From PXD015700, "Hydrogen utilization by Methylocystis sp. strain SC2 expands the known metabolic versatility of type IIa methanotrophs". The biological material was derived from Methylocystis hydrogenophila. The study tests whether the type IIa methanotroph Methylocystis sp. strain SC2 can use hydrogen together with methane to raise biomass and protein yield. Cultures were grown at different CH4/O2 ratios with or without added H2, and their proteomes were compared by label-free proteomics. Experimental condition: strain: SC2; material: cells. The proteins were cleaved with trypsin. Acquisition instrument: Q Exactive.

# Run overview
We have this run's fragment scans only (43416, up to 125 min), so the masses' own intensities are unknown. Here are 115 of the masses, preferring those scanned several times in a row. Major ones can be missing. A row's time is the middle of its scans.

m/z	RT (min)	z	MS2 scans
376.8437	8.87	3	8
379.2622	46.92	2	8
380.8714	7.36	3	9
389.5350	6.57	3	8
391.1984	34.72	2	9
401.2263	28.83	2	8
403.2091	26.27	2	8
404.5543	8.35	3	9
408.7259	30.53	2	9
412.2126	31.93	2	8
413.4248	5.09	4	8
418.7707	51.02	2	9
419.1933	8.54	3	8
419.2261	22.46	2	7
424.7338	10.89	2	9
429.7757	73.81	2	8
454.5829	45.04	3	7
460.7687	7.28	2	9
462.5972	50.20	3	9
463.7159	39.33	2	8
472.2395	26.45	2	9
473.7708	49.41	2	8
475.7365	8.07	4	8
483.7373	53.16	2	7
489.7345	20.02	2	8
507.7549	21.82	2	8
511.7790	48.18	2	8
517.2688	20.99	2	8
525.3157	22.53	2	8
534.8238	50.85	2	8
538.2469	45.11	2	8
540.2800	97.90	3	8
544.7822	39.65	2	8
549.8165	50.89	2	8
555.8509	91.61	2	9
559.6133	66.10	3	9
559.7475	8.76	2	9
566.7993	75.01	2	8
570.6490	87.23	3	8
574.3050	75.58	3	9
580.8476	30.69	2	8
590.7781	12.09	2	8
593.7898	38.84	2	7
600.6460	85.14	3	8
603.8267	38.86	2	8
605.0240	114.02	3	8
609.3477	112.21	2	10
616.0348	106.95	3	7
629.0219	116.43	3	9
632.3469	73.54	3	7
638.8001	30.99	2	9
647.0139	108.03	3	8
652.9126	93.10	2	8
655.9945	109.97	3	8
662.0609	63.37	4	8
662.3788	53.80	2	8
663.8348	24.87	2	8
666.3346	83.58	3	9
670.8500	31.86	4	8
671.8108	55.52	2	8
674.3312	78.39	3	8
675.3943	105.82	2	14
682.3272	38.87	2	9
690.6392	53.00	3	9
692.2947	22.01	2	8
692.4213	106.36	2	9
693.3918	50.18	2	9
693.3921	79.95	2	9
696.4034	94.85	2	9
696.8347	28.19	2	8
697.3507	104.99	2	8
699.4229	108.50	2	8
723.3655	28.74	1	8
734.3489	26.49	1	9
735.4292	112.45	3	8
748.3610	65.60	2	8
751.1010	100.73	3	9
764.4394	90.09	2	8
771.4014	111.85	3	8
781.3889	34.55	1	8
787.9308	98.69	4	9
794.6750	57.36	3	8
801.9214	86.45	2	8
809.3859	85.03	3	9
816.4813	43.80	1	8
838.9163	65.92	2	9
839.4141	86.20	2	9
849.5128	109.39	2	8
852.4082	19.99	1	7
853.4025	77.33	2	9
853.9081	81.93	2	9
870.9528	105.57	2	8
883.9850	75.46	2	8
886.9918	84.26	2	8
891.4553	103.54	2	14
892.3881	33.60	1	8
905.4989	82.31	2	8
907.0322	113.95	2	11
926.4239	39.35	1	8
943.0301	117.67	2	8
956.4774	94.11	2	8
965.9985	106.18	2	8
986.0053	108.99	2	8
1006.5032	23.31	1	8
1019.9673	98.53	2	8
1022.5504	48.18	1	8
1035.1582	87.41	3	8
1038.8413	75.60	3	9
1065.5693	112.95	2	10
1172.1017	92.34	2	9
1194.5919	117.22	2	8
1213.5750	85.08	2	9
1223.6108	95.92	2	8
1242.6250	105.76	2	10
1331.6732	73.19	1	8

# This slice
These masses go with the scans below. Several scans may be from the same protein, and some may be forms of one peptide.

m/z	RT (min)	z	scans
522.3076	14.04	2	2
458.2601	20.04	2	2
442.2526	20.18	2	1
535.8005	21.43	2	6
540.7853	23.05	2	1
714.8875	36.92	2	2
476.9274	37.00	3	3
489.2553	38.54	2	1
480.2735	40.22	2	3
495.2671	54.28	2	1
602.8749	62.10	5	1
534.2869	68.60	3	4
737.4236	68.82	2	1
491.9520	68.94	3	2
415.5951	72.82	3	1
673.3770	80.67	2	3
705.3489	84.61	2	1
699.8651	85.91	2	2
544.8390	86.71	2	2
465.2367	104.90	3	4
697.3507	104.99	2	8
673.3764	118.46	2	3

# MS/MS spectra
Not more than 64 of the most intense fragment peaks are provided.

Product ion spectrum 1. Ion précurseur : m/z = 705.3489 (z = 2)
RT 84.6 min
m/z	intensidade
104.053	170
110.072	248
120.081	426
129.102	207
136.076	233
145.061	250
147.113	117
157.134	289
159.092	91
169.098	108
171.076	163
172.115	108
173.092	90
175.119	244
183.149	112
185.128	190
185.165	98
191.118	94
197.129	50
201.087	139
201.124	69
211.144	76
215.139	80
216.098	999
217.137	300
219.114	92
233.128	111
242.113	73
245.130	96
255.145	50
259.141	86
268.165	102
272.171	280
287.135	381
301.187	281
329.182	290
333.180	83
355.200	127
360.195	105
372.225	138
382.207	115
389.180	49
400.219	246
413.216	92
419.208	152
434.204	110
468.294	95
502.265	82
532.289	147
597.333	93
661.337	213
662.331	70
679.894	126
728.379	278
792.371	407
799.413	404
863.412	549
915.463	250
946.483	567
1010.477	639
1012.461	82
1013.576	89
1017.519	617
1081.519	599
Marked peaks: immonium M at 104.05, immonium F at 120.08, b2 at 145.06, AI-CO internal at 157.13, y1 at 175.12, AI internal at 185.13, AF-CO internal at 191.12, b3 at 216.10, AF internal at 219.11, y2-NH3 at 255.15, y2 at 272.17, a4 at 301.19, b4 at 329.18, a5 at 372.23, b5-H2O at 382.21, b5 at 400.22, y3 at 419.21, y4-CH4SO at 468.29, y4 at 532.29, y5-CH4SO at 597.33, y5 at 661.34, y6-CH4SO at 728.38, y6 at 792.37, y7-CH4SO at 799.41, y7 at 863.41, y8-CH4SO at 946.48, y8 at 1010.48, y9-CH4SO at 1017.52, y9 at 1081.52
Proposed peptides:
#1 SGAIAFAMELM[Oxidation]PR [99%]
From: proton-translocating NAD(P)(+) transhydrogenase (F7D13_11055, A0ABX6EIP5, Methylocystis rosea)

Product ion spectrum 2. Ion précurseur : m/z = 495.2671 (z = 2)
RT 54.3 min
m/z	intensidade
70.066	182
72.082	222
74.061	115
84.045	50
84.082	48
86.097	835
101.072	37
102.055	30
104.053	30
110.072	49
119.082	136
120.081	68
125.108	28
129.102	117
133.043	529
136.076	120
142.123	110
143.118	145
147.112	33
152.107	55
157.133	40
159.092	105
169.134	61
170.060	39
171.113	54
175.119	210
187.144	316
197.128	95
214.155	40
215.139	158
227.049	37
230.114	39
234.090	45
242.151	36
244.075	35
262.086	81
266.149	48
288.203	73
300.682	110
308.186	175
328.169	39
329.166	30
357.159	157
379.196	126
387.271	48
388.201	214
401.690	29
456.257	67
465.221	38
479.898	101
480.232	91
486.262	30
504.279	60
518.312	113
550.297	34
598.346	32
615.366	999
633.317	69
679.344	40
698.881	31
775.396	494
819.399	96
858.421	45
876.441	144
Marked peaks: immonium P at 70.07, immonium V at 72.08, immonium T at 74.06, immonium L/I at 86.10, immonium M at 104.05, immonium C(cam) at 133.04, y1 at 175.12, a2 at 187.14, b2-H2O at 197.13, b2 at 215.14, TC[Carbamidomethyl]-CO internal at 234.09, TC[Carbamidomethyl]-H2O internal at 244.08, TC[Carbamidomethyl] internal at 262.09, y2 at 288.20, y5++ at 308.19, PMV internal at 328.17, b3-H2O at 357.16, y3 at 387.27, y6++ at 388.20, parent-H2O++ at 486.26, y4 at 518.31, y5 at 615.37, y6 at 775.40, y7 at 876.44
Proposed peptides:
#1 LTC[Carbamidomethyl]PMVLR [99%]
From: Alpha-ketoacid dehydrogenase subunit beta (F7D13_12855, A0ABX6ELG1, Methylocystis rosea)

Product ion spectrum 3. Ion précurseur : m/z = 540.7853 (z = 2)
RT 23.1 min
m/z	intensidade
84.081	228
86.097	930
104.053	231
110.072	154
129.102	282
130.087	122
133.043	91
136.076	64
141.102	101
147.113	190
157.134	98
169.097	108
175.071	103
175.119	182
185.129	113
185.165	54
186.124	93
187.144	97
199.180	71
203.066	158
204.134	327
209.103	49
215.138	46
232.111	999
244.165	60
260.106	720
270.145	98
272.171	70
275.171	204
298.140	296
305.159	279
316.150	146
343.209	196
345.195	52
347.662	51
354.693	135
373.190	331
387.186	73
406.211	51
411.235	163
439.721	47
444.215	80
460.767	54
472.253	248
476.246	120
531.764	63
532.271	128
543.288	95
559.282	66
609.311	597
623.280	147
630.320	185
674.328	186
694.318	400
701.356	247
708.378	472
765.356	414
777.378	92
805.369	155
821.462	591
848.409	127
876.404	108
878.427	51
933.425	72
Marked peaks: immonium L/I at 86.10, immonium H at 110.07, a1 at 133.04, AP-CO internal at 141.10, AP internal at 169.10, y1 at 175.12, a2 at 232.11, b2 at 260.11, y2 at 272.17, EAP internal at 298.14, b5++ at 305.16, y3 at 343.21, a3 at 345.20, y6++ at 354.69, b3 at 373.19, y7++ at 411.24, y8++ at 460.77, parent-NH3++ at 532.27, b5 at 609.31, y6 at 708.38, y7 at 821.46
Proposed peptides:
#1 C[Carbamidomethyl]VIVHEAPR [99%]
From: Alpha-ketoacid dehydrogenase subunit beta (F7D13_12855, A0ABX6ELG1, Methylocystis rosea)
Another precursor seems to contribute: RATDVMMAGK, 2+, precursor 540.27. Ions: y1 at 147.11, y2 at 204.13, y3 at 275.17, y4 at 406.21, b5 at 543.29, b6 at 674.33, b7 at 805.37, b8 at 876.40, b9 at 933.43

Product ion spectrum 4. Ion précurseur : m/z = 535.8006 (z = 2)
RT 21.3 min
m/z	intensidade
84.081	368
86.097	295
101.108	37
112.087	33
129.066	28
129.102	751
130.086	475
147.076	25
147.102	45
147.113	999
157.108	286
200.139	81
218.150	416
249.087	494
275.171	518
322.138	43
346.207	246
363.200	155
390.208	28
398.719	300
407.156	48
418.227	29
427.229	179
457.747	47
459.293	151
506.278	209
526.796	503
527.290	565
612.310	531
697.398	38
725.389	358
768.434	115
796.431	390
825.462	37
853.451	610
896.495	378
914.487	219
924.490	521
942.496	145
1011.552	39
Marked peaks: immonium K-NH3 at 84.08, immonium L/I at 86.10, immonium K at 101.11, immonium R-NH3 at 112.09, AG internal at 129.07, y1-H2O at 129.10, y1-NH3 at 130.09, y1 at 147.11, y2-H2O at 200.14, y2 at 218.15, y3 at 275.17, y4 at 346.21, b7++ at 363.20, b8-NH3++ at 390.21, b8++ at 398.72, b9-H2O++ at 418.23, b9++ at 427.23, y10++ at 457.75, y5 at 459.29, parent-H2O++ at 526.80, parent-NH3++ at 527.29, b6 at 612.31, a7 at 697.40, b7 at 725.39, a8 at 768.43, b8 at 796.43, a9 at 825.46, b9 at 853.45, a10 at 896.50, y10 at 914.49, b10 at 924.49
Proposed peptides:
#1 RPSAAELAGAK [99%]
From: proton-translocating NAD(P)(+) transhydrogenase (F7D13_11055, A0ABX6EIP5, Methylocystis rosea)

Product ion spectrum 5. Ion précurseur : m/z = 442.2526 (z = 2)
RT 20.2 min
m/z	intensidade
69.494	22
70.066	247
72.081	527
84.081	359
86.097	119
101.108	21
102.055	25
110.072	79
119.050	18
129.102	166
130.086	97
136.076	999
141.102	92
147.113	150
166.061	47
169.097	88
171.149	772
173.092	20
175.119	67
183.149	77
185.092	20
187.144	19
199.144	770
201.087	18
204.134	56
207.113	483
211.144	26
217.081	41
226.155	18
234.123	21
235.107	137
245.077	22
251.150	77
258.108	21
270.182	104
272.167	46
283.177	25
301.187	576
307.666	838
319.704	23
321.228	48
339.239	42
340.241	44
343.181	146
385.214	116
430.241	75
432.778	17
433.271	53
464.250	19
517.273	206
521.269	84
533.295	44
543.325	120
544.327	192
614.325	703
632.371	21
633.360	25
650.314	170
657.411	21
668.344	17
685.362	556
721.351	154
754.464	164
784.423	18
Marked peaks: immonium P at 70.07, immonium V at 72.08, AP-CO internal at 141.10, AP internal at 169.10, a2 at 171.15, y1 at 175.12, PS internal at 185.09, b2 at 199.14, y4-NH3++ at 207.11, b3 at 270.18, y6++ at 307.67, y7++ at 343.18, y4 at 430.24, y5 at 517.27, y6 at 614.33, y7 at 685.36, y8 at 784.42
Proposed peptides:
#1 VVAPSSPAR [99%]
From: Alpha-ketoacid dehydrogenase subunit beta (F7D13_12855, A0ABX6ELG1, Methylocystis rosea)
Another precursor seems to contribute: YAEGYPGK, 2+, precursor 442.71. Ions: y1 at 147.11, y2 at 204.13, b2 at 235.11, y3 at 301.19, y4 at 464.25, y5 at 521.27, y6 at 650.31, y7 at 721.35

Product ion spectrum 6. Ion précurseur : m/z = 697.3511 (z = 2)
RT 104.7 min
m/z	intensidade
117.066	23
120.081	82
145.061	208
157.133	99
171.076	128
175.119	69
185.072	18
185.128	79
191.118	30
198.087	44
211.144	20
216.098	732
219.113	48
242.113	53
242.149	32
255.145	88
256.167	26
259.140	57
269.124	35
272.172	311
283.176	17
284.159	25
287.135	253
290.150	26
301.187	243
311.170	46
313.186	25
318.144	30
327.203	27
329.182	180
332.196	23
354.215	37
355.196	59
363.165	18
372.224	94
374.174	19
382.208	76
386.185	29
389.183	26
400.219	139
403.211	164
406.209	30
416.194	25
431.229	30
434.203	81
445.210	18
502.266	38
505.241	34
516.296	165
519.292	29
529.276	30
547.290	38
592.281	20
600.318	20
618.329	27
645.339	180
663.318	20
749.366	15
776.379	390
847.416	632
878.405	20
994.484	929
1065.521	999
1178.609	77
Relative to scan 1, the neutral mass is about 16.00 Da lighter. Recurring here: that scan's b2, b3, b4, b5, y1 and y2. Shifted by that mass: scan 1's y3 to 403.21, y4 to 516.30, y5 to 645.34, y6 to 776.38, y7 to 847.42.
Marked peaks: a2 at 117.07, immonium F at 120.08, b2 at 145.06, AI-CO internal at 157.13, y1 at 175.12, AI internal at 185.13, AF-CO internal at 191.12, b3-H2O at 198.09, b3 at 216.10, AF internal at 219.11, GAI internal at 242.15, y2-NH3 at 255.15, AIA internal at 256.17, y2 at 272.17, AFA internal at 290.15, a4 at 301.19, b4-H2O at 311.17, GAIA internal at 313.19, b4 at 329.18, IAF internal at 332.20, a5 at 372.22, MEL internal at 374.17, b5-H2O at 382.21, y3-NH3 at 386.19, b5 at 400.22, y3 at 403.21, AMEL internal at 445.21, y4 at 516.30, a6 at 519.29, b6-H2O at 529.28, b6 at 547.29, b7-H2O at 600.32, b7 at 618.33, y5 at 645.34, b8 at 749.37, y6 at 776.38, y7 at 847.42, b9 at 878.41, y8 at 994.48, y9 at 1065.52, y10 at 1178.61
Proposed peptides:
#1 SGAIAFAMELMPR [99%]
From: proton-translocating NAD(P)(+) transhydrogenase (F7D13_11055, A0ABX6EIP5, Methylocystis rosea)

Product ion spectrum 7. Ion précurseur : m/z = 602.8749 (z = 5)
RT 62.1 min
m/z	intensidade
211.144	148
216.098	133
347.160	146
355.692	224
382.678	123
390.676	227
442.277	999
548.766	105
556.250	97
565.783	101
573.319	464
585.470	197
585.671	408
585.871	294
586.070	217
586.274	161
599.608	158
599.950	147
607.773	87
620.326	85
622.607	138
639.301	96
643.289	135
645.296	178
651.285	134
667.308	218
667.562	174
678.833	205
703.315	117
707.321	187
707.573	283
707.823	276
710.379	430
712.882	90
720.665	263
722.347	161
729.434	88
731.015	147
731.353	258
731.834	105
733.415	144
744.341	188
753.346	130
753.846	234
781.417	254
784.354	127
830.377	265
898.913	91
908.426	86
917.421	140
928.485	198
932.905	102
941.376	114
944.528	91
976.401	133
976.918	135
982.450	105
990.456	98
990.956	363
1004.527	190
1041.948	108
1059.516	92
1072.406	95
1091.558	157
Marked peaks: y6++ at 355.69, b8++ at 390.68, y4 at 442.28, y10++ at 565.78, y5 at 573.32, y27^5 at 585.47, y27^5 iso1 at 585.67, y27^5 iso2 at 585.87, y27^5 iso3 at 586.07, y16+++ at 599.61, b12++ at 607.77, b7 at 643.29, y17+++ at 645.30, b19+++ at 651.29, y12++ at 678.83, y6 at 710.38, y19+++ at 720.67, y13++ at 722.35, y20+++ at 744.34, parent++++ at 753.35, y7 at 781.42, y15++ at 830.38, y16++ at 898.91, y8 at 928.49, b20++ at 1041.95, y9 at 1059.52
Proposed peptides:
#1 SPC[Carbamidomethyl]GAGIHAPEHHSESPEAMFAHMPGLR [99%]
From: Alpha-ketoacid dehydrogenase subunit beta (F7D13_12855, A0ABX6ELG1, Methylocystis rosea)

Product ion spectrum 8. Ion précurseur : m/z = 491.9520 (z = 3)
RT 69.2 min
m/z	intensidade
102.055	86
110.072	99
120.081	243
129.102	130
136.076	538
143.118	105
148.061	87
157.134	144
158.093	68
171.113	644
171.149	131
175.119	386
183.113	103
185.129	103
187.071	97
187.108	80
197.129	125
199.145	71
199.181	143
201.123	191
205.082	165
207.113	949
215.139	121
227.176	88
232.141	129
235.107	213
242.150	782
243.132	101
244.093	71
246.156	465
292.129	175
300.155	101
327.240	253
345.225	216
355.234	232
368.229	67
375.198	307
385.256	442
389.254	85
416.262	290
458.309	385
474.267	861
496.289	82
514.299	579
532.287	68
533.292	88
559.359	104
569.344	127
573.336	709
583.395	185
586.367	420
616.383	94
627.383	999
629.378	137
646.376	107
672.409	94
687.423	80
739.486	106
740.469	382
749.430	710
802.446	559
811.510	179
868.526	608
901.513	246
Marked peaks: immonium E at 102.06, immonium F at 120.08, y1-NH3 at 158.09, y1 at 175.12, GAD internal at 244.09, y2 at 246.16, VEA internal at 300.16, y3 at 375.20, b3 at 389.25, y4 at 474.27, b5 at 559.36, y5 at 573.34, b6 at 616.38, y6 at 672.41, b7 at 687.42, b8 at 802.45, b9 at 901.51
Proposed peptides:
#1 KFIGLGADVVVEAR [99%]
From: proton-translocating NAD(P)(+) transhydrogenase (F7D13_11055, A0ABX6EIP5, Methylocystis rosea)
Another precursor seems to contribute: LGALIEPLR, 2+, precursor 491.31. Ions: b2 at 171.11, b3 at 242.15, b4 at 355.23, y3 at 385.26, y4 at 514.30, y5 at 627.38, y6 at 740.47, y7 at 811.51, y8 at 868.53

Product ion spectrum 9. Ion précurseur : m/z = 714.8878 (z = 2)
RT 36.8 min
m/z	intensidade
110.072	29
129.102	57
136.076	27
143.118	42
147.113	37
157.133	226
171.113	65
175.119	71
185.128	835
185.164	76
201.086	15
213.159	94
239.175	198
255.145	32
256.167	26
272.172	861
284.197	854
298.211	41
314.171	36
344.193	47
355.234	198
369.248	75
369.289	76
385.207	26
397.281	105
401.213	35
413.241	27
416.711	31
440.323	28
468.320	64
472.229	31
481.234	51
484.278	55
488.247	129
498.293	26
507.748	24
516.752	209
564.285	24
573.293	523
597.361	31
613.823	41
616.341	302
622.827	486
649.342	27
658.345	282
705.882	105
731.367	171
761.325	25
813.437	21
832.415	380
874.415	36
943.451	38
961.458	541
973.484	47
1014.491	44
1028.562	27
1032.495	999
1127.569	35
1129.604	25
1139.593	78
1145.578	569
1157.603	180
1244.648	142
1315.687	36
Marked peaks: AV-CO internal at 143.12, a2 at 157.13, AV internal at 171.11, y1 at 175.12, b2 at 185.13, VL-CO internal at 185.16, AE internal at 201.09, VL internal at 213.16, y2-NH3 at 255.15, y2 at 272.17, b3 at 284.20, LAE internal at 314.17, AVLA internal at 355.23, b4 at 397.28, y3 at 401.21, VLAE internal at 413.24, y7++ at 416.71, a5 at 440.32, b5 at 468.32, y8-H2O++ at 472.23, y8++ at 481.23, y4 at 488.25, y9-H2O++ at 507.75, y9++ at 516.75, y10-H2O++ at 564.29, y10++ at 573.29, b6 at 597.36, y11-H2O++ at 613.82, y5 at 616.34, y11++ at 622.83, y12-H2O++ at 649.34, y12++ at 658.35, parent-H2O++ at 705.88, y6 at 731.37, b8 at 813.44, y7 at 832.42, y8-H2O at 943.45, y8 at 961.46, y9-H2O at 1014.49, b10 at 1028.56, y9 at 1032.50, y10-H2O at 1127.57, a11 at 1129.60, b11-H2O at 1139.59, y10 at 1145.58, b11 at 1157.60, y11 at 1244.65, y12 at 1315.69
Proposed peptides:
#1 IAVLAETDKSEPR [99%]
From: proton-translocating NAD(P)(+) transhydrogenase (F7D13_11055, A0ABX6EIP5, Methylocystis rosea)

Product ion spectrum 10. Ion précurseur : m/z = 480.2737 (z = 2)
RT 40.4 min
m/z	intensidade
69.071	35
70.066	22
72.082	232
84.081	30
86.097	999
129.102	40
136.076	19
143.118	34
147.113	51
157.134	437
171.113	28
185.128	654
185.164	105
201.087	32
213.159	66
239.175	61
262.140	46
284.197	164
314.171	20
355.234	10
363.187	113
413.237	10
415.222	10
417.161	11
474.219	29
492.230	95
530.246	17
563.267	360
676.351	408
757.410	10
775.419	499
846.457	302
Relative to scan 9, this peptide measures about 469.23 Da lighter. Shared peaks include scan 9's b2 and b3. Shifted by that mass: scan 9's y5 to 147.11 (y1 here), y6 to 262.14 (y2 here), y7 to 363.19 (y3 here), y8 to 492.23 (y4 here), y9 to 563.27 (y5 here).
Marked peaks: immonium V at 72.08, immonium K-NH3 at 84.08, immonium L/I at 86.10, y1-H2O at 129.10, AV-CO internal at 143.12, y1 at 147.11, a2 at 157.13, AV internal at 171.11, b2 at 185.13, VL-CO internal at 185.16, AE internal at 201.09, VL internal at 213.16, y2 at 262.14, b3 at 284.20, LAE internal at 314.17, AVLA internal at 355.23, y3 at 363.19, VLAE internal at 413.24, y8-NH3++ at 415.22, AETD internal at 417.16, y4-H2O at 474.22, y4 at 492.23, y5 at 563.27, y6 at 676.35, y7-H2O at 757.41, y7 at 775.42, y8 at 846.46
Proposed peptides:
#1 IAVLAETDK [99%]
From: proton-translocating NAD(P)(+) transhydrogenase (F7D13_11055, A0ABX6EIP5, Methylocystis rosea)

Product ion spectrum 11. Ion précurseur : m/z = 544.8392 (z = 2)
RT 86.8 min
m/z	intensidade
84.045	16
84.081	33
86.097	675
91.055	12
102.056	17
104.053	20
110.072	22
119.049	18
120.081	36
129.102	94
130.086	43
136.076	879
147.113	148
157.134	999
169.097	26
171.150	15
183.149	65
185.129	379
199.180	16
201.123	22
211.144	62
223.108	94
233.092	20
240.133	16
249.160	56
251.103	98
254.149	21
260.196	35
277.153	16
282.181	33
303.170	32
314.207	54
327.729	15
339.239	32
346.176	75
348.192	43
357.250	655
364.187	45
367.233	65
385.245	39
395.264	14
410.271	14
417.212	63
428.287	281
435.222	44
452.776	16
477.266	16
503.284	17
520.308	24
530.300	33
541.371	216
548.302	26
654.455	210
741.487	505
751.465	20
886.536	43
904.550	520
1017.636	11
Marked peaks: immonium K-NH3 at 84.08, immonium L/I at 86.10, y1-H2O at 129.10, y1-NH3 at 130.09, immonium Y at 136.08, y1 at 147.11, a2 at 157.13, AP internal at 169.10, PI-CO internal at 183.15, b2 at 185.13, SL internal at 201.12, PI internal at 211.14, YS-CO internal at 223.11, YS-H2O internal at 233.09, LY-CO internal at 249.16, YS internal at 251.10, y2 at 260.20, LY internal at 277.15, LAP internal at 282.18, SLL internal at 314.21, y6++ at 327.73, y3-H2O at 339.24, LYS-H2O internal at 346.18, b3 at 348.19, y3 at 357.25, LYS internal at 364.19, SLLA internal at 385.25, LLAP internal at 395.26, b4-H2O at 417.21, y4 at 428.29, b4 at 435.22, y8++ at 452.78, b5-H2O at 530.30, y5 at 541.37, y6 at 654.46, y7 at 741.49, y8-H2O at 886.54, y8 at 904.55, y9 at 1017.64
Proposed peptides:
#1 ALYSLLAPIK [99%]
From: Alpha-ketoacid dehydrogenase subunit beta (F7D13_12855, A0ABX6ELG1, Methylocystis rosea)

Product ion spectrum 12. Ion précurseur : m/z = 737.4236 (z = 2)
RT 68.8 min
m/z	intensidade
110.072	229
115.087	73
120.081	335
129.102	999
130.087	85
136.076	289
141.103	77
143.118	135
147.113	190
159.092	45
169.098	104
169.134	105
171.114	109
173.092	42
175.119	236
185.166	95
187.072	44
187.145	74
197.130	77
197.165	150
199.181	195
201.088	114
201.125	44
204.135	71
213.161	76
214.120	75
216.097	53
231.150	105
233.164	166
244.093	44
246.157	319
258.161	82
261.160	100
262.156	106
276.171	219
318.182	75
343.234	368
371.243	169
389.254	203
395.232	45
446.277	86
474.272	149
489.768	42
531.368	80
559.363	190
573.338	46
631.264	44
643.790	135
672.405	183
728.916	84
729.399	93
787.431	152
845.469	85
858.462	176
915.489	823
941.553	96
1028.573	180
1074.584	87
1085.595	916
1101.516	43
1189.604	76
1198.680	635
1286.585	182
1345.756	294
Same neutral mass as scan 8, at another charge and at about the same time. Recurring here: scan 8's b3, b5, y1, y2, y4, y5 and y6.
Marked peaks: immonium F at 120.08, IG-CO internal at 143.12, IG internal at 171.11, EA-CO internal at 173.09, y1 at 175.12, AD internal at 187.07, EA internal at 201.09, FI-CO internal at 233.16, GAD internal at 244.09, y2 at 246.16, b2-H2O at 258.16, FI internal at 261.16, b2 at 276.17, FIG internal at 318.18, b3-H2O at 371.24, b3 at 389.25, b4 at 446.28, y4 at 474.27, a5 at 531.37, b5 at 559.36, y5 at 573.34, y6 at 672.41, parent-NH3++ at 728.92, y7 at 787.43, y8 at 858.46, y9 at 915.49, y10 at 1028.57, y11 at 1085.60, y12 at 1198.68, y13 at 1345.76
Proposed peptides:
#1 KFIGLGADVVVEAR [99%]
From: proton-translocating NAD(P)(+) transhydrogenase (F7D13_11055, A0ABX6EIP5, Methylocystis rosea)

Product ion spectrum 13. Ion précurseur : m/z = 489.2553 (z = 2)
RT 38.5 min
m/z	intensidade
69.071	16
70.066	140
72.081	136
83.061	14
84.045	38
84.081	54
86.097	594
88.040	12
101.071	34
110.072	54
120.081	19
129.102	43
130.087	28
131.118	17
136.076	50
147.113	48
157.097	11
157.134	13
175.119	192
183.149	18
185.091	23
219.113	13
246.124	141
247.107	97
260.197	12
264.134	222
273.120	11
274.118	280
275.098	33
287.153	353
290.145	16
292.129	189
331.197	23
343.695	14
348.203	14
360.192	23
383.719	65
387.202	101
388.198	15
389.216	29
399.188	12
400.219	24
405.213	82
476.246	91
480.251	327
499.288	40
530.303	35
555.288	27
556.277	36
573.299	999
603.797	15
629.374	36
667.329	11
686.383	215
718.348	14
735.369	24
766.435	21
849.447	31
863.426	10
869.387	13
Marked peaks: immonium P at 70.07, immonium V at 72.08, immonium Q-NH3 at 84.05, immonium L/I at 86.10, immonium D at 88.04, a1 at 101.07, immonium Y at 136.08, PS-CO internal at 157.10, y1 at 175.12, PS internal at 185.09, a2 at 264.13, y2-NH3 at 273.12, b2-H2O at 274.12, y5++ at 287.15, y2 at 290.15, b2 at 292.13, y6++ at 343.70, b3-H2O at 387.20, y3 at 389.22, PSVD internal at 399.19, b3 at 405.21, y4 at 476.25, parent-H2O++ at 480.25, y5-H2O at 555.29, y5-NH3 at 556.28, y5 at 573.30, y6 at 686.38, y7 at 849.45
Proposed peptides:
#1 QYIPSVDR [99%]
From: Alpha-ketoacid dehydrogenase subunit beta (F7D13_12855, A0ABX6ELG1, Methylocystis rosea)

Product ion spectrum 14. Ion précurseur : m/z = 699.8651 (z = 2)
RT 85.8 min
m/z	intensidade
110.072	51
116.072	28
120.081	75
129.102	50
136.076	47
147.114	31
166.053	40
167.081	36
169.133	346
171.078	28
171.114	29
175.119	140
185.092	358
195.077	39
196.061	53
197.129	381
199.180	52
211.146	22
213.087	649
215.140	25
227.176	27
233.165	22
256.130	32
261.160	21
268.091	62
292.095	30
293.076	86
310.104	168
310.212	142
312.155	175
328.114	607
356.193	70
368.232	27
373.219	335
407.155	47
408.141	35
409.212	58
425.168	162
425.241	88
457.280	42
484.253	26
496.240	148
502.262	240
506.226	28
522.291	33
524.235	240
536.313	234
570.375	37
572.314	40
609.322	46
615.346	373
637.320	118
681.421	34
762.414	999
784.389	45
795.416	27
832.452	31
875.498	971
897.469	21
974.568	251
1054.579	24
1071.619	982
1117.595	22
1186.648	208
Marked peaks: immonium F at 120.08, PV-CO internal at 169.13, y1 at 175.12, a2 at 185.09, b2-H2O at 195.08, PV internal at 197.13, b2 at 213.09, IF-CO internal at 233.17, IF internal at 261.16, b3-H2O at 310.10, PVI internal at 310.21, DPV internal at 312.16, b3 at 328.11, y3-NH3 at 356.19, y3 at 373.22, b4-H2O at 407.16, b4 at 425.17, DPVI internal at 425.24, PVIF internal at 457.28, y4-H2O at 484.25, a5 at 496.24, y4 at 502.26, b5-H2O at 506.23, PDPVI internal at 522.29, b5 at 524.24, y9++ at 536.31, a6 at 609.32, y5 at 615.35, b6 at 637.32, y6 at 762.41, b7 at 784.39, y7 at 875.50, b8 at 897.47, y8 at 974.57, y9 at 1071.62, y10 at 1186.65
Proposed peptides:
#1 DPDPVIFLEPTR [99%]
From: Alpha-ketoacid dehydrogenase subunit beta (F7D13_12855, A0ABX6ELG1, Methylocystis rosea)

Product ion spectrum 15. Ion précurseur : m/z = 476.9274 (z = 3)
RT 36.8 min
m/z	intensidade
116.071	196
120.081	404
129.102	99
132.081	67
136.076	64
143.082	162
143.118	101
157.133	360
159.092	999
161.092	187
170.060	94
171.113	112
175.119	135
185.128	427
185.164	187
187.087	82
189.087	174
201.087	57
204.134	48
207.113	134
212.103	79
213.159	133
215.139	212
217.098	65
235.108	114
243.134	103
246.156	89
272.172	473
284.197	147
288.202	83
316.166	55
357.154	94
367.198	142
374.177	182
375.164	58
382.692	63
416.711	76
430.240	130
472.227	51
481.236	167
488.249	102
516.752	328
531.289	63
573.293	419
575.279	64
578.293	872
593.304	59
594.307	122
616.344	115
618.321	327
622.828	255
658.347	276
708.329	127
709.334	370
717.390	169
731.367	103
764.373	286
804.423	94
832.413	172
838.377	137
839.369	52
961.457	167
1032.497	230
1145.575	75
The same neutral mass as scan 9, at another charge and at about the same time. Recurring here: scan 9's y8, y8++, y9, y9++, y10, y10++, y11++ and y12++.
Marked peaks: a2 at 157.13, y1 at 175.12, b2 at 185.13, y2 at 272.17, b3 at 284.20, y7++ at 416.71, y8-H2O++ at 472.23, y8++ at 481.24, y4 at 488.25, y9++ at 516.75, y10++ at 573.29, y5 at 616.34, y11++ at 622.83, y12++ at 658.35, y6 at 731.37, y7 at 832.41, y8 at 961.46, y9 at 1032.50, y10 at 1145.58
Proposed peptides:
#1 IAVLAETDKSEPR [99%]
From: proton-translocating NAD(P)(+) transhydrogenase (F7D13_11055, A0ABX6EIP5, Methylocystis rosea)
Another precursor seems to contribute: STWPNYGK, 2+, precursor 476.73. Ions: b2 at 189.09, y2 at 204.13, y3 at 367.20, b3 at 375.16, y5 at 578.29, y6 at 764.37

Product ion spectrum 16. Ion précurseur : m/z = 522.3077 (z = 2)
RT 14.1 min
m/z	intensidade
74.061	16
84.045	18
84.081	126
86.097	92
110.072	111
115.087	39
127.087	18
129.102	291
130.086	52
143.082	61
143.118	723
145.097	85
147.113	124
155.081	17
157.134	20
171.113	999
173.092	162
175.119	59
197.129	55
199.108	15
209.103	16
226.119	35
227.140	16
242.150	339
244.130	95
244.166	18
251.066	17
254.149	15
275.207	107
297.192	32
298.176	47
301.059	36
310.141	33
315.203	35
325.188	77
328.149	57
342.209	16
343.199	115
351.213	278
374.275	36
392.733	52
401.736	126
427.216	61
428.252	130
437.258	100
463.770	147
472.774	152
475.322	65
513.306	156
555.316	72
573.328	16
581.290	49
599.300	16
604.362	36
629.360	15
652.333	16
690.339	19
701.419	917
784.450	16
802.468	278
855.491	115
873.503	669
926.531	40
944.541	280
Marked peaks: immonium T at 74.06, immonium E-H2O at 84.05, immonium K-NH3 at 84.08, AA-CO internal at 115.09, y1-H2O at 129.10, y1-NH3 at 130.09, AA internal at 143.08, a2 at 143.12, AT-CO internal at 145.10, y1 at 147.11, AT-H2O internal at 155.08, b2 at 171.11, AT internal at 173.09, TP internal at 199.11, AAT-H2O internal at 226.12, b3 at 242.15, AAT internal at 244.13, y2 at 275.21, TPE-H2O internal at 310.14, a4 at 315.20, b4-H2O at 325.19, TPE internal at 328.15, y6-H2O++ at 342.21, b4 at 343.20, y6++ at 351.21, y3 at 374.28, y7-H2O++ at 392.73, y7++ at 401.74, PETV internal at 427.22, y8-H2O++ at 428.25, y8++ at 437.26, y9-H2O++ at 463.77, y9++ at 472.77, y4 at 475.32, parent-H2O++ at 513.31, PETVK internal at 555.32, y5 at 604.36, b7-H2O at 652.33, y6 at 701.42, y7-H2O at 784.45, y7 at 802.47, y8-H2O at 855.49, y8 at 873.50, y9-H2O at 926.53, y9 at 944.54
Proposed peptides:
#1 VAATPETVKK [99%]
From: a variant or close relative of proton-translocating NAD(P)(+) transhydrogenase (F7D13_11055, A0ABX6EIP5, Methylocystis rosea)

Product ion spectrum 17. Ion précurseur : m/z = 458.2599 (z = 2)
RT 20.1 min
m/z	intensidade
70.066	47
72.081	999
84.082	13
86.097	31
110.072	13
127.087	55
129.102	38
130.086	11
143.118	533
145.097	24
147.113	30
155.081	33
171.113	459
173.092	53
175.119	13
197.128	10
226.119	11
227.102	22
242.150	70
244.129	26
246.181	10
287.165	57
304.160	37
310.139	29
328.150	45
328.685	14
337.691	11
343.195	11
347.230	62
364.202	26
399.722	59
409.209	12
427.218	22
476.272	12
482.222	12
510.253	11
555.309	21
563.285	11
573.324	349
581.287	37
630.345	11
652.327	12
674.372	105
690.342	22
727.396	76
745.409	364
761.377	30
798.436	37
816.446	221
Against scan 16, the neutral mass is about 128.10 Da lighter. The peaks in common include that scan's b2, b3, b4 and y1. Shifted by that mass, divided by the ion's charge: that scan's y3 to 246.18 (y2 here), y4 to 347.23 (y3 here), y5 to 476.27 (y4 here), y6 to 573.32 (y5 here), y6++ to 287.17 (y5++ here).
Marked peaks: immonium P at 70.07, immonium V at 72.08, immonium K-NH3 at 84.08, y1-H2O at 129.10, y1-NH3 at 130.09, a2 at 143.12, AT-CO internal at 145.10, y1 at 147.11, AT-H2O internal at 155.08, b2 at 171.11, AT internal at 173.09, AAT-H2O internal at 226.12, PE internal at 227.10, b3 at 242.15, AAT internal at 244.13, y2 at 246.18, y5++ at 287.17, TPE-H2O internal at 310.14, TPE internal at 328.15, y6-H2O++ at 328.69, y6++ at 337.69, b4 at 343.20, y3 at 347.23, y7-H2O++ at 364.20, y8-H2O++ at 399.72, PETV internal at 427.22, y4 at 476.27, y5-H2O at 555.31, y5 at 573.32, b7-H2O at 652.33, y6 at 674.37, y7-H2O at 727.40, y7 at 745.41, y8-H2O at 798.44, y8 at 816.45
Proposed peptides:
#1 VAATPETVK [99%]
From: a variant or close relative of proton-translocating NAD(P)(+) transhydrogenase (F7D13_11055, A0ABX6EIP5, Methylocystis rosea)

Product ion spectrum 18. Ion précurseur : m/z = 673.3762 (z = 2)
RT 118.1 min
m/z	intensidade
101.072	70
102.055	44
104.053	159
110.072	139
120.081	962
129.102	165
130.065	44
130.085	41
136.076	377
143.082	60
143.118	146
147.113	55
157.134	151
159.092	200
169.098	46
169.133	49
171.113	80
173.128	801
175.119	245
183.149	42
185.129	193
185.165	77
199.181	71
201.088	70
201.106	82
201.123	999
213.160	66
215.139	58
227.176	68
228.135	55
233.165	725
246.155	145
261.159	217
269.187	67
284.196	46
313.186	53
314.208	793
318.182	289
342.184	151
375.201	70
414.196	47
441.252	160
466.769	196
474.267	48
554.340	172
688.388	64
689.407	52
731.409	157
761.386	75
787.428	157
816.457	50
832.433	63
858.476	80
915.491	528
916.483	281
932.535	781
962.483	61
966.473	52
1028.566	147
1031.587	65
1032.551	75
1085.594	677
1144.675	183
Relative to scan 12, the neutral mass is about 128.09 Da lighter. Shared peaks include that scan's y1, y2, y4, y7, y8, y9, y10 and y11. Moved by the same mass: that scan's b3 to 261.16 (b2 here), b4 to 318.18 (b3 here).
Marked peaks: immonium E at 102.06, immonium F at 120.08, y1 at 175.12, GLG internal at 228.14, a2 at 233.17, y2 at 246.16, b2 at 261.16, IGL internal at 284.20, b3 at 318.18, y3 at 375.20, y4 at 474.27, y7 at 787.43, y8 at 858.48, y9 at 915.49, y10 at 1028.57, y11 at 1085.59
Proposed peptides:
#1 FIGLGADVVVEAR [99%]
From: proton-translocating NAD(P)(+) transhydrogenase (F7D13_11055, A0ABX6EIP5, Methylocystis rosea)

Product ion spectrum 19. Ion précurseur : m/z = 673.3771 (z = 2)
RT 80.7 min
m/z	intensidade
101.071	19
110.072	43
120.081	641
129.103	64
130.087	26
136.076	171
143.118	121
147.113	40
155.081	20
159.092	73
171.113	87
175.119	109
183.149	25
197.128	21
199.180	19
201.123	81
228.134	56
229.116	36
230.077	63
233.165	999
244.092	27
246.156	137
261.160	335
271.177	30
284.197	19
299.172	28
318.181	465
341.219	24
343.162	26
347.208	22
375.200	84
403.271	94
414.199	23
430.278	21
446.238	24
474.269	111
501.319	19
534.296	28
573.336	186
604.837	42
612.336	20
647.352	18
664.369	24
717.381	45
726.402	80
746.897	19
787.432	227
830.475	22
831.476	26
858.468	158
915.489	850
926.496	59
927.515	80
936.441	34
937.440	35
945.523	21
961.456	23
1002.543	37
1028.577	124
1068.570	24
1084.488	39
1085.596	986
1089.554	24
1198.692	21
Same precursor as scan 18, but 37 min earlier. The peaks in common include that scan's y2, y3, y4, y7, y8, y9, y10 and y11.
Marked peaks: immonium F at 120.08, IG-CO internal at 143.12, IG internal at 171.11, y1 at 175.12, GLG internal at 228.13, a2 at 233.17, GAD internal at 244.09, y2 at 246.16, b2 at 261.16, IGL internal at 284.20, GLGA internal at 299.17, b3 at 318.18, IGLG internal at 341.22, GADV internal at 343.16, y3 at 375.20, y4 at 474.27, y11-H2O++ at 534.30, y5 at 573.34, parent-H2O++ at 664.37, y7 at 787.43, y8 at 858.47, y9 at 915.49, y10 at 1028.58, y11-NH3 at 1068.57, y11 at 1085.60
Proposed peptides:
#1 FIGLGADVVVEAR [99%]
From: proton-translocating NAD(P)(+) transhydrogenase (F7D13_11055, A0ABX6EIP5, Methylocystis rosea)

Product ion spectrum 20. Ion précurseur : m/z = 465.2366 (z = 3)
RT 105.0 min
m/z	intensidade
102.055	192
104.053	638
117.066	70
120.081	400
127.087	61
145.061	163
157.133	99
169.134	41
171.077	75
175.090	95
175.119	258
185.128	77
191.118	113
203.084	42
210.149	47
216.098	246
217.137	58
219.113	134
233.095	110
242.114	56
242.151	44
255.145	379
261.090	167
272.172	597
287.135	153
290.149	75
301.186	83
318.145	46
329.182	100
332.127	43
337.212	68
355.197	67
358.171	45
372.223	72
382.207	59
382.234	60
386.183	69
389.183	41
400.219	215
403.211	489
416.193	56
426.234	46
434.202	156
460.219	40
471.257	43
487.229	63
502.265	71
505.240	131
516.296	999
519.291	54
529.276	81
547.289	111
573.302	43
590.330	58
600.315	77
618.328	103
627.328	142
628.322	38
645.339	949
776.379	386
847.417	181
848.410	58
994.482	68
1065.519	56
The same neutral mass as scan 6, in a different charge state and at about the same time. Shared peaks include that scan's y2, y3, y4, y5, y6, y7, y8 and y9.
Marked peaks: immonium E at 102.06, immonium M at 104.05, a2 at 117.07, immonium F at 120.08, b2 at 145.06, AI-CO internal at 157.13, AM-CO internal at 175.09, y1 at 175.12, AI internal at 185.13, AF-CO internal at 191.12, AM internal at 203.08, b3 at 216.10, AF internal at 219.11, ME-CO internal at 233.10, GAI internal at 242.15, y2-NH3 at 255.15, ME internal at 261.09, y2 at 272.17, AFA internal at 290.15, a4 at 301.19, b4 at 329.18, AME internal at 332.13, a5 at 372.22, b5-H2O at 382.21, y3-NH3 at 386.18, b5 at 400.22, y3 at 403.21, y4 at 516.30, a6 at 519.29, b6-H2O at 529.28, b6 at 547.29, a7 at 590.33, b7-H2O at 600.32, b7 at 618.33, y5-H2O at 627.33, y5 at 645.34, y6 at 776.38, y7 at 847.42, y8 at 994.48, y9 at 1065.52
Proposed peptides:
#1 SGAIAFAMELMPR [99%]
From: proton-translocating NAD(P)(+) transhydrogenase (F7D13_11055, A0ABX6EIP5, Methylocystis rosea)

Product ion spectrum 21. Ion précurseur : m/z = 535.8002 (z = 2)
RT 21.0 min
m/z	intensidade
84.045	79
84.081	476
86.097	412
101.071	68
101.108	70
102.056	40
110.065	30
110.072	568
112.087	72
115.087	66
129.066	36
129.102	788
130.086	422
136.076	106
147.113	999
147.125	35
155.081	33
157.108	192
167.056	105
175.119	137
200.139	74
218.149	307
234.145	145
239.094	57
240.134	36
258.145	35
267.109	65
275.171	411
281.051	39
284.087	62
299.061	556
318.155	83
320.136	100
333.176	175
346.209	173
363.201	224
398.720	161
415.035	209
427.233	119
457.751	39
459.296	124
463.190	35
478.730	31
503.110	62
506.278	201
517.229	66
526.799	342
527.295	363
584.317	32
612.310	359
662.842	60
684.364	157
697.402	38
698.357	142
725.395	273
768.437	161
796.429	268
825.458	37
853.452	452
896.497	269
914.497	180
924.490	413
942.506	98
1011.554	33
The same precursor as scan 4 and at about the same time. Shared peaks include that scan's b10, y1, y2, y3, y4, y5, y10 and y10++.
Marked peaks: immonium E-H2O at 84.05, immonium K-NH3 at 84.08, immonium L/I at 86.10, AG-CO internal at 101.07, immonium K at 101.11, immonium E at 102.06, immonium R-NH3 at 112.09, AG internal at 129.07, y1-H2O at 129.10, y1-NH3 at 130.09, y1 at 147.11, y2-H2O at 200.14, y2 at 218.15, y3-NH3 at 258.15, y3 at 275.17, y4 at 346.21, b7++ at 363.20, b8++ at 398.72, b9++ at 427.23, y10++ at 457.75, y5 at 459.30, parent-H2O++ at 526.80, parent-H2O++ iso1 at 527.30, a6 at 584.32, b6 at 612.31, a7 at 697.40, b7 at 725.40, a8 at 768.44, b8 at 796.43, a9 at 825.46, b9 at 853.45, a10 at 896.50, y10 at 914.50, b10 at 924.49
Proposed peptides:
#1 RPSAAELAGAK [99%]
From: proton-translocating NAD(P)(+) transhydrogenase (F7D13_11055, A0ABX6EIP5, Methylocystis rosea)

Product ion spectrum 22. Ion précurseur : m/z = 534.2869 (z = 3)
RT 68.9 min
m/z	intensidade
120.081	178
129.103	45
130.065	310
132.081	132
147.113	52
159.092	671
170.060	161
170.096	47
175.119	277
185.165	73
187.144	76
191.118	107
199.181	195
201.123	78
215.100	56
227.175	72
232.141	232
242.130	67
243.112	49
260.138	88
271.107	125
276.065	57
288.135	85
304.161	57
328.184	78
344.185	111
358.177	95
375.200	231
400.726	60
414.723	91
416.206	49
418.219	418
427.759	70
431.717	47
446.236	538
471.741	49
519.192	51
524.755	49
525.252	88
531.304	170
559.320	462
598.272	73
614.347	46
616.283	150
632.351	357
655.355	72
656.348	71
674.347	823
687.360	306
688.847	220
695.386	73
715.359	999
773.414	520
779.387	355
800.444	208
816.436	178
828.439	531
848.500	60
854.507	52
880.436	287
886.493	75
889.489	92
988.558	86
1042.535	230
Marked peaks: y1 at 175.12, y2 at 304.16, IVD internal at 328.18, b7++ at 358.18, y3 at 375.20, b8++ at 414.72, y4 at 446.24, y5 at 559.32, b6-H2O at 598.27, b6 at 616.28, y6 at 674.35, a7 at 687.36, b7 at 715.36, y7 at 773.41, a8 at 800.44, b8 at 828.44, y8 at 886.49, b10 at 1042.54
Proposed peptides:
#1 SMRPGSVIVDLAAER [85%]
From: proton-translocating NAD(P)(+) transhydrogenase (F7D13_11055, A0ABX6EIP5, Methylocystis rosea)

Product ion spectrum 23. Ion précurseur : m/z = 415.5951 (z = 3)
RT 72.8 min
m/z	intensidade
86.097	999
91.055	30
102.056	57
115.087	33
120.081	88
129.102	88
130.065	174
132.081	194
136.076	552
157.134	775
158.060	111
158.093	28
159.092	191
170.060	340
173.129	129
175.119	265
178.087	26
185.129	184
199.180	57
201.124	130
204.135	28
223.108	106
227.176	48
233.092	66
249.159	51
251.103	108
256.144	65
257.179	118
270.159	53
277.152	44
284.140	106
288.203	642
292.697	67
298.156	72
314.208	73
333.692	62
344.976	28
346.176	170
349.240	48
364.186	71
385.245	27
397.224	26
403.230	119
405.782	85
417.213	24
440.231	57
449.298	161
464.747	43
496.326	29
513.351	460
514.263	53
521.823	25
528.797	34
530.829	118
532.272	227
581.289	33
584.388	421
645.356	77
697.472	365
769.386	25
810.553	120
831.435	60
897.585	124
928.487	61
Against scan 11, the neutral mass is about 156.10 Da heavier. The peaks in common include scan 11's b2. Moved by the same mass, divided by the ion's charge: that scan's y3 to 513.35 (y4 here), y4 to 584.39 (y5 here), y5 to 697.47 (y6 here), y6 to 810.55 (y7 here), y6++ to 405.78 (y7++ here).
Marked peaks: immonium L/I at 86.10, immonium Y at 136.08, a2 at 157.13, y1-NH3 at 158.09, SL-CO internal at 173.13, y1 at 175.12, b2 at 185.13, LL-CO internal at 199.18, SL internal at 201.12, YS-CO internal at 223.11, LL internal at 227.18, YS-H2O internal at 233.09, YS internal at 251.10, y4++ at 257.18, y5++ at 292.70, SLL internal at 314.21, LYS-H2O internal at 346.18, y6++ at 349.24, LYS internal at 364.19, SLLA internal at 385.25, y7++ at 405.78, b4-H2O at 417.21, y8++ at 449.30, y4-NH3 at 496.33, y4 at 513.35, y9-H2O++ at 521.82, y9++ at 530.83, y5 at 584.39, y6 at 697.47, y7 at 810.55, y8 at 897.59
Proposed peptides:
#1 ALYSLLAPIKR [98%]
From: Alpha-ketoacid dehydrogenase subunit beta (F7D13_12855, A0ABX6ELG1, Methylocystis rosea)
Another precursor seems to contribute: WKPWLEDIR, 3+, precursor 414.89. Ions: y2 at 288.20, y3 at 403.23, y4 at 532.27, y5 at 645.36, y6 at 831.44, y7 at 928.49

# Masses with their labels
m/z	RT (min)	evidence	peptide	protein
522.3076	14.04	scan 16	VAATPETVKK	a variant or close relative of proton-translocating NAD(P)(+) transhydrogenase (A0ABX6EIP5)
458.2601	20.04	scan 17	VAATPETVK	a variant or close relative of proton-translocating NAD(P)(+) transhydrogenase (A0ABX6EIP5)
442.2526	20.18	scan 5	VVAPSSPAR	Alpha-ketoacid dehydrogenase subunit beta (A0ABX6ELG1)
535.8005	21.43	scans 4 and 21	RPSAAELAGAK	proton-translocating NAD(P)(+) transhydrogenase (A0ABX6EIP5)
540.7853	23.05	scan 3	C[Carbamidomethyl]VIVHEAPR	Alpha-ketoacid dehydrogenase subunit beta (A0ABX6ELG1)
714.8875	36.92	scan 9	IAVLAETDKSEPR	proton-translocating NAD(P)(+) transhydrogenase (A0ABX6EIP5)
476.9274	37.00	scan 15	IAVLAETDKSEPR	proton-translocating NAD(P)(+) transhydrogenase (A0ABX6EIP5)
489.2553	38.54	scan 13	QYIPSVDR	Alpha-ketoacid dehydrogenase subunit beta (A0ABX6ELG1)
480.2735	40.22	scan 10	IAVLAETDK	proton-translocating NAD(P)(+) transhydrogenase (A0ABX6EIP5)
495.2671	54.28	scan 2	LTC[Carbamidomethyl]PMVLR	Alpha-ketoacid dehydrogenase subunit beta (A0ABX6ELG1)
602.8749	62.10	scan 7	SPC[Carbamidomethyl]GAGIHAPEHHSESPEAMFAHMPGLR	Alpha-ketoacid dehydrogenase subunit beta (A0ABX6ELG1)
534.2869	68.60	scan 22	SMRPGSVIVDLAAER	proton-translocating NAD(P)(+) transhydrogenase (A0ABX6EIP5)
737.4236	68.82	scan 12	KFIGLGADVVVEAR	proton-translocating NAD(P)(+) transhydrogenase (A0ABX6EIP5)
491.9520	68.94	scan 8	KFIGLGADVVVEAR	proton-translocating NAD(P)(+) transhydrogenase (A0ABX6EIP5)
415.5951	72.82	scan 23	ALYSLLAPIKR	Alpha-ketoacid dehydrogenase subunit beta (A0ABX6ELG1)
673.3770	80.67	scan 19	FIGLGADVVVEAR	proton-translocating NAD(P)(+) transhydrogenase (A0ABX6EIP5)
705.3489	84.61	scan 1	SGAIAFAMELM[Oxidation]PR	proton-translocating NAD(P)(+) transhydrogenase (A0ABX6EIP5)
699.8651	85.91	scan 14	DPDPVIFLEPTR	Alpha-ketoacid dehydrogenase subunit beta (A0ABX6ELG1)
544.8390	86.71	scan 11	ALYSLLAPIK	Alpha-ketoacid dehydrogenase subunit beta (A0ABX6ELG1)
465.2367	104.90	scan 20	SGAIAFAMELMPR	proton-translocating NAD(P)(+) transhydrogenase (A0ABX6EIP5)
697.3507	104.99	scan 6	SGAIAFAMELMPR	proton-translocating NAD(P)(+) transhydrogenase (A0ABX6EIP5)
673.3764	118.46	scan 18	FIGLGADVVVEAR	proton-translocating NAD(P)(+) transhydrogenase (A0ABX6EIP5)

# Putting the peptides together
- Scans 1, 4, 6, 8, 9, 10, 12, 15, 16, 17, 18, 19, 20, 21 and 22: 9 peptides of proton-translocating NAD(P)(+) transhydrogenase (F7D13_11055, A0ABX6EIP5, Methylocystis rosea) or of its close relatives.
- Scans 2, 3, 5, 7, 11, 13, 14 and 23: 8 peptides of Alpha-ketoacid dehydrogenase subunit beta (F7D13_12855, A0ABX6ELG1, Methylocystis rosea). These scans cover residues 109-153, 164-175, 257-265, 281-291 and 307-314 of its 326 residues.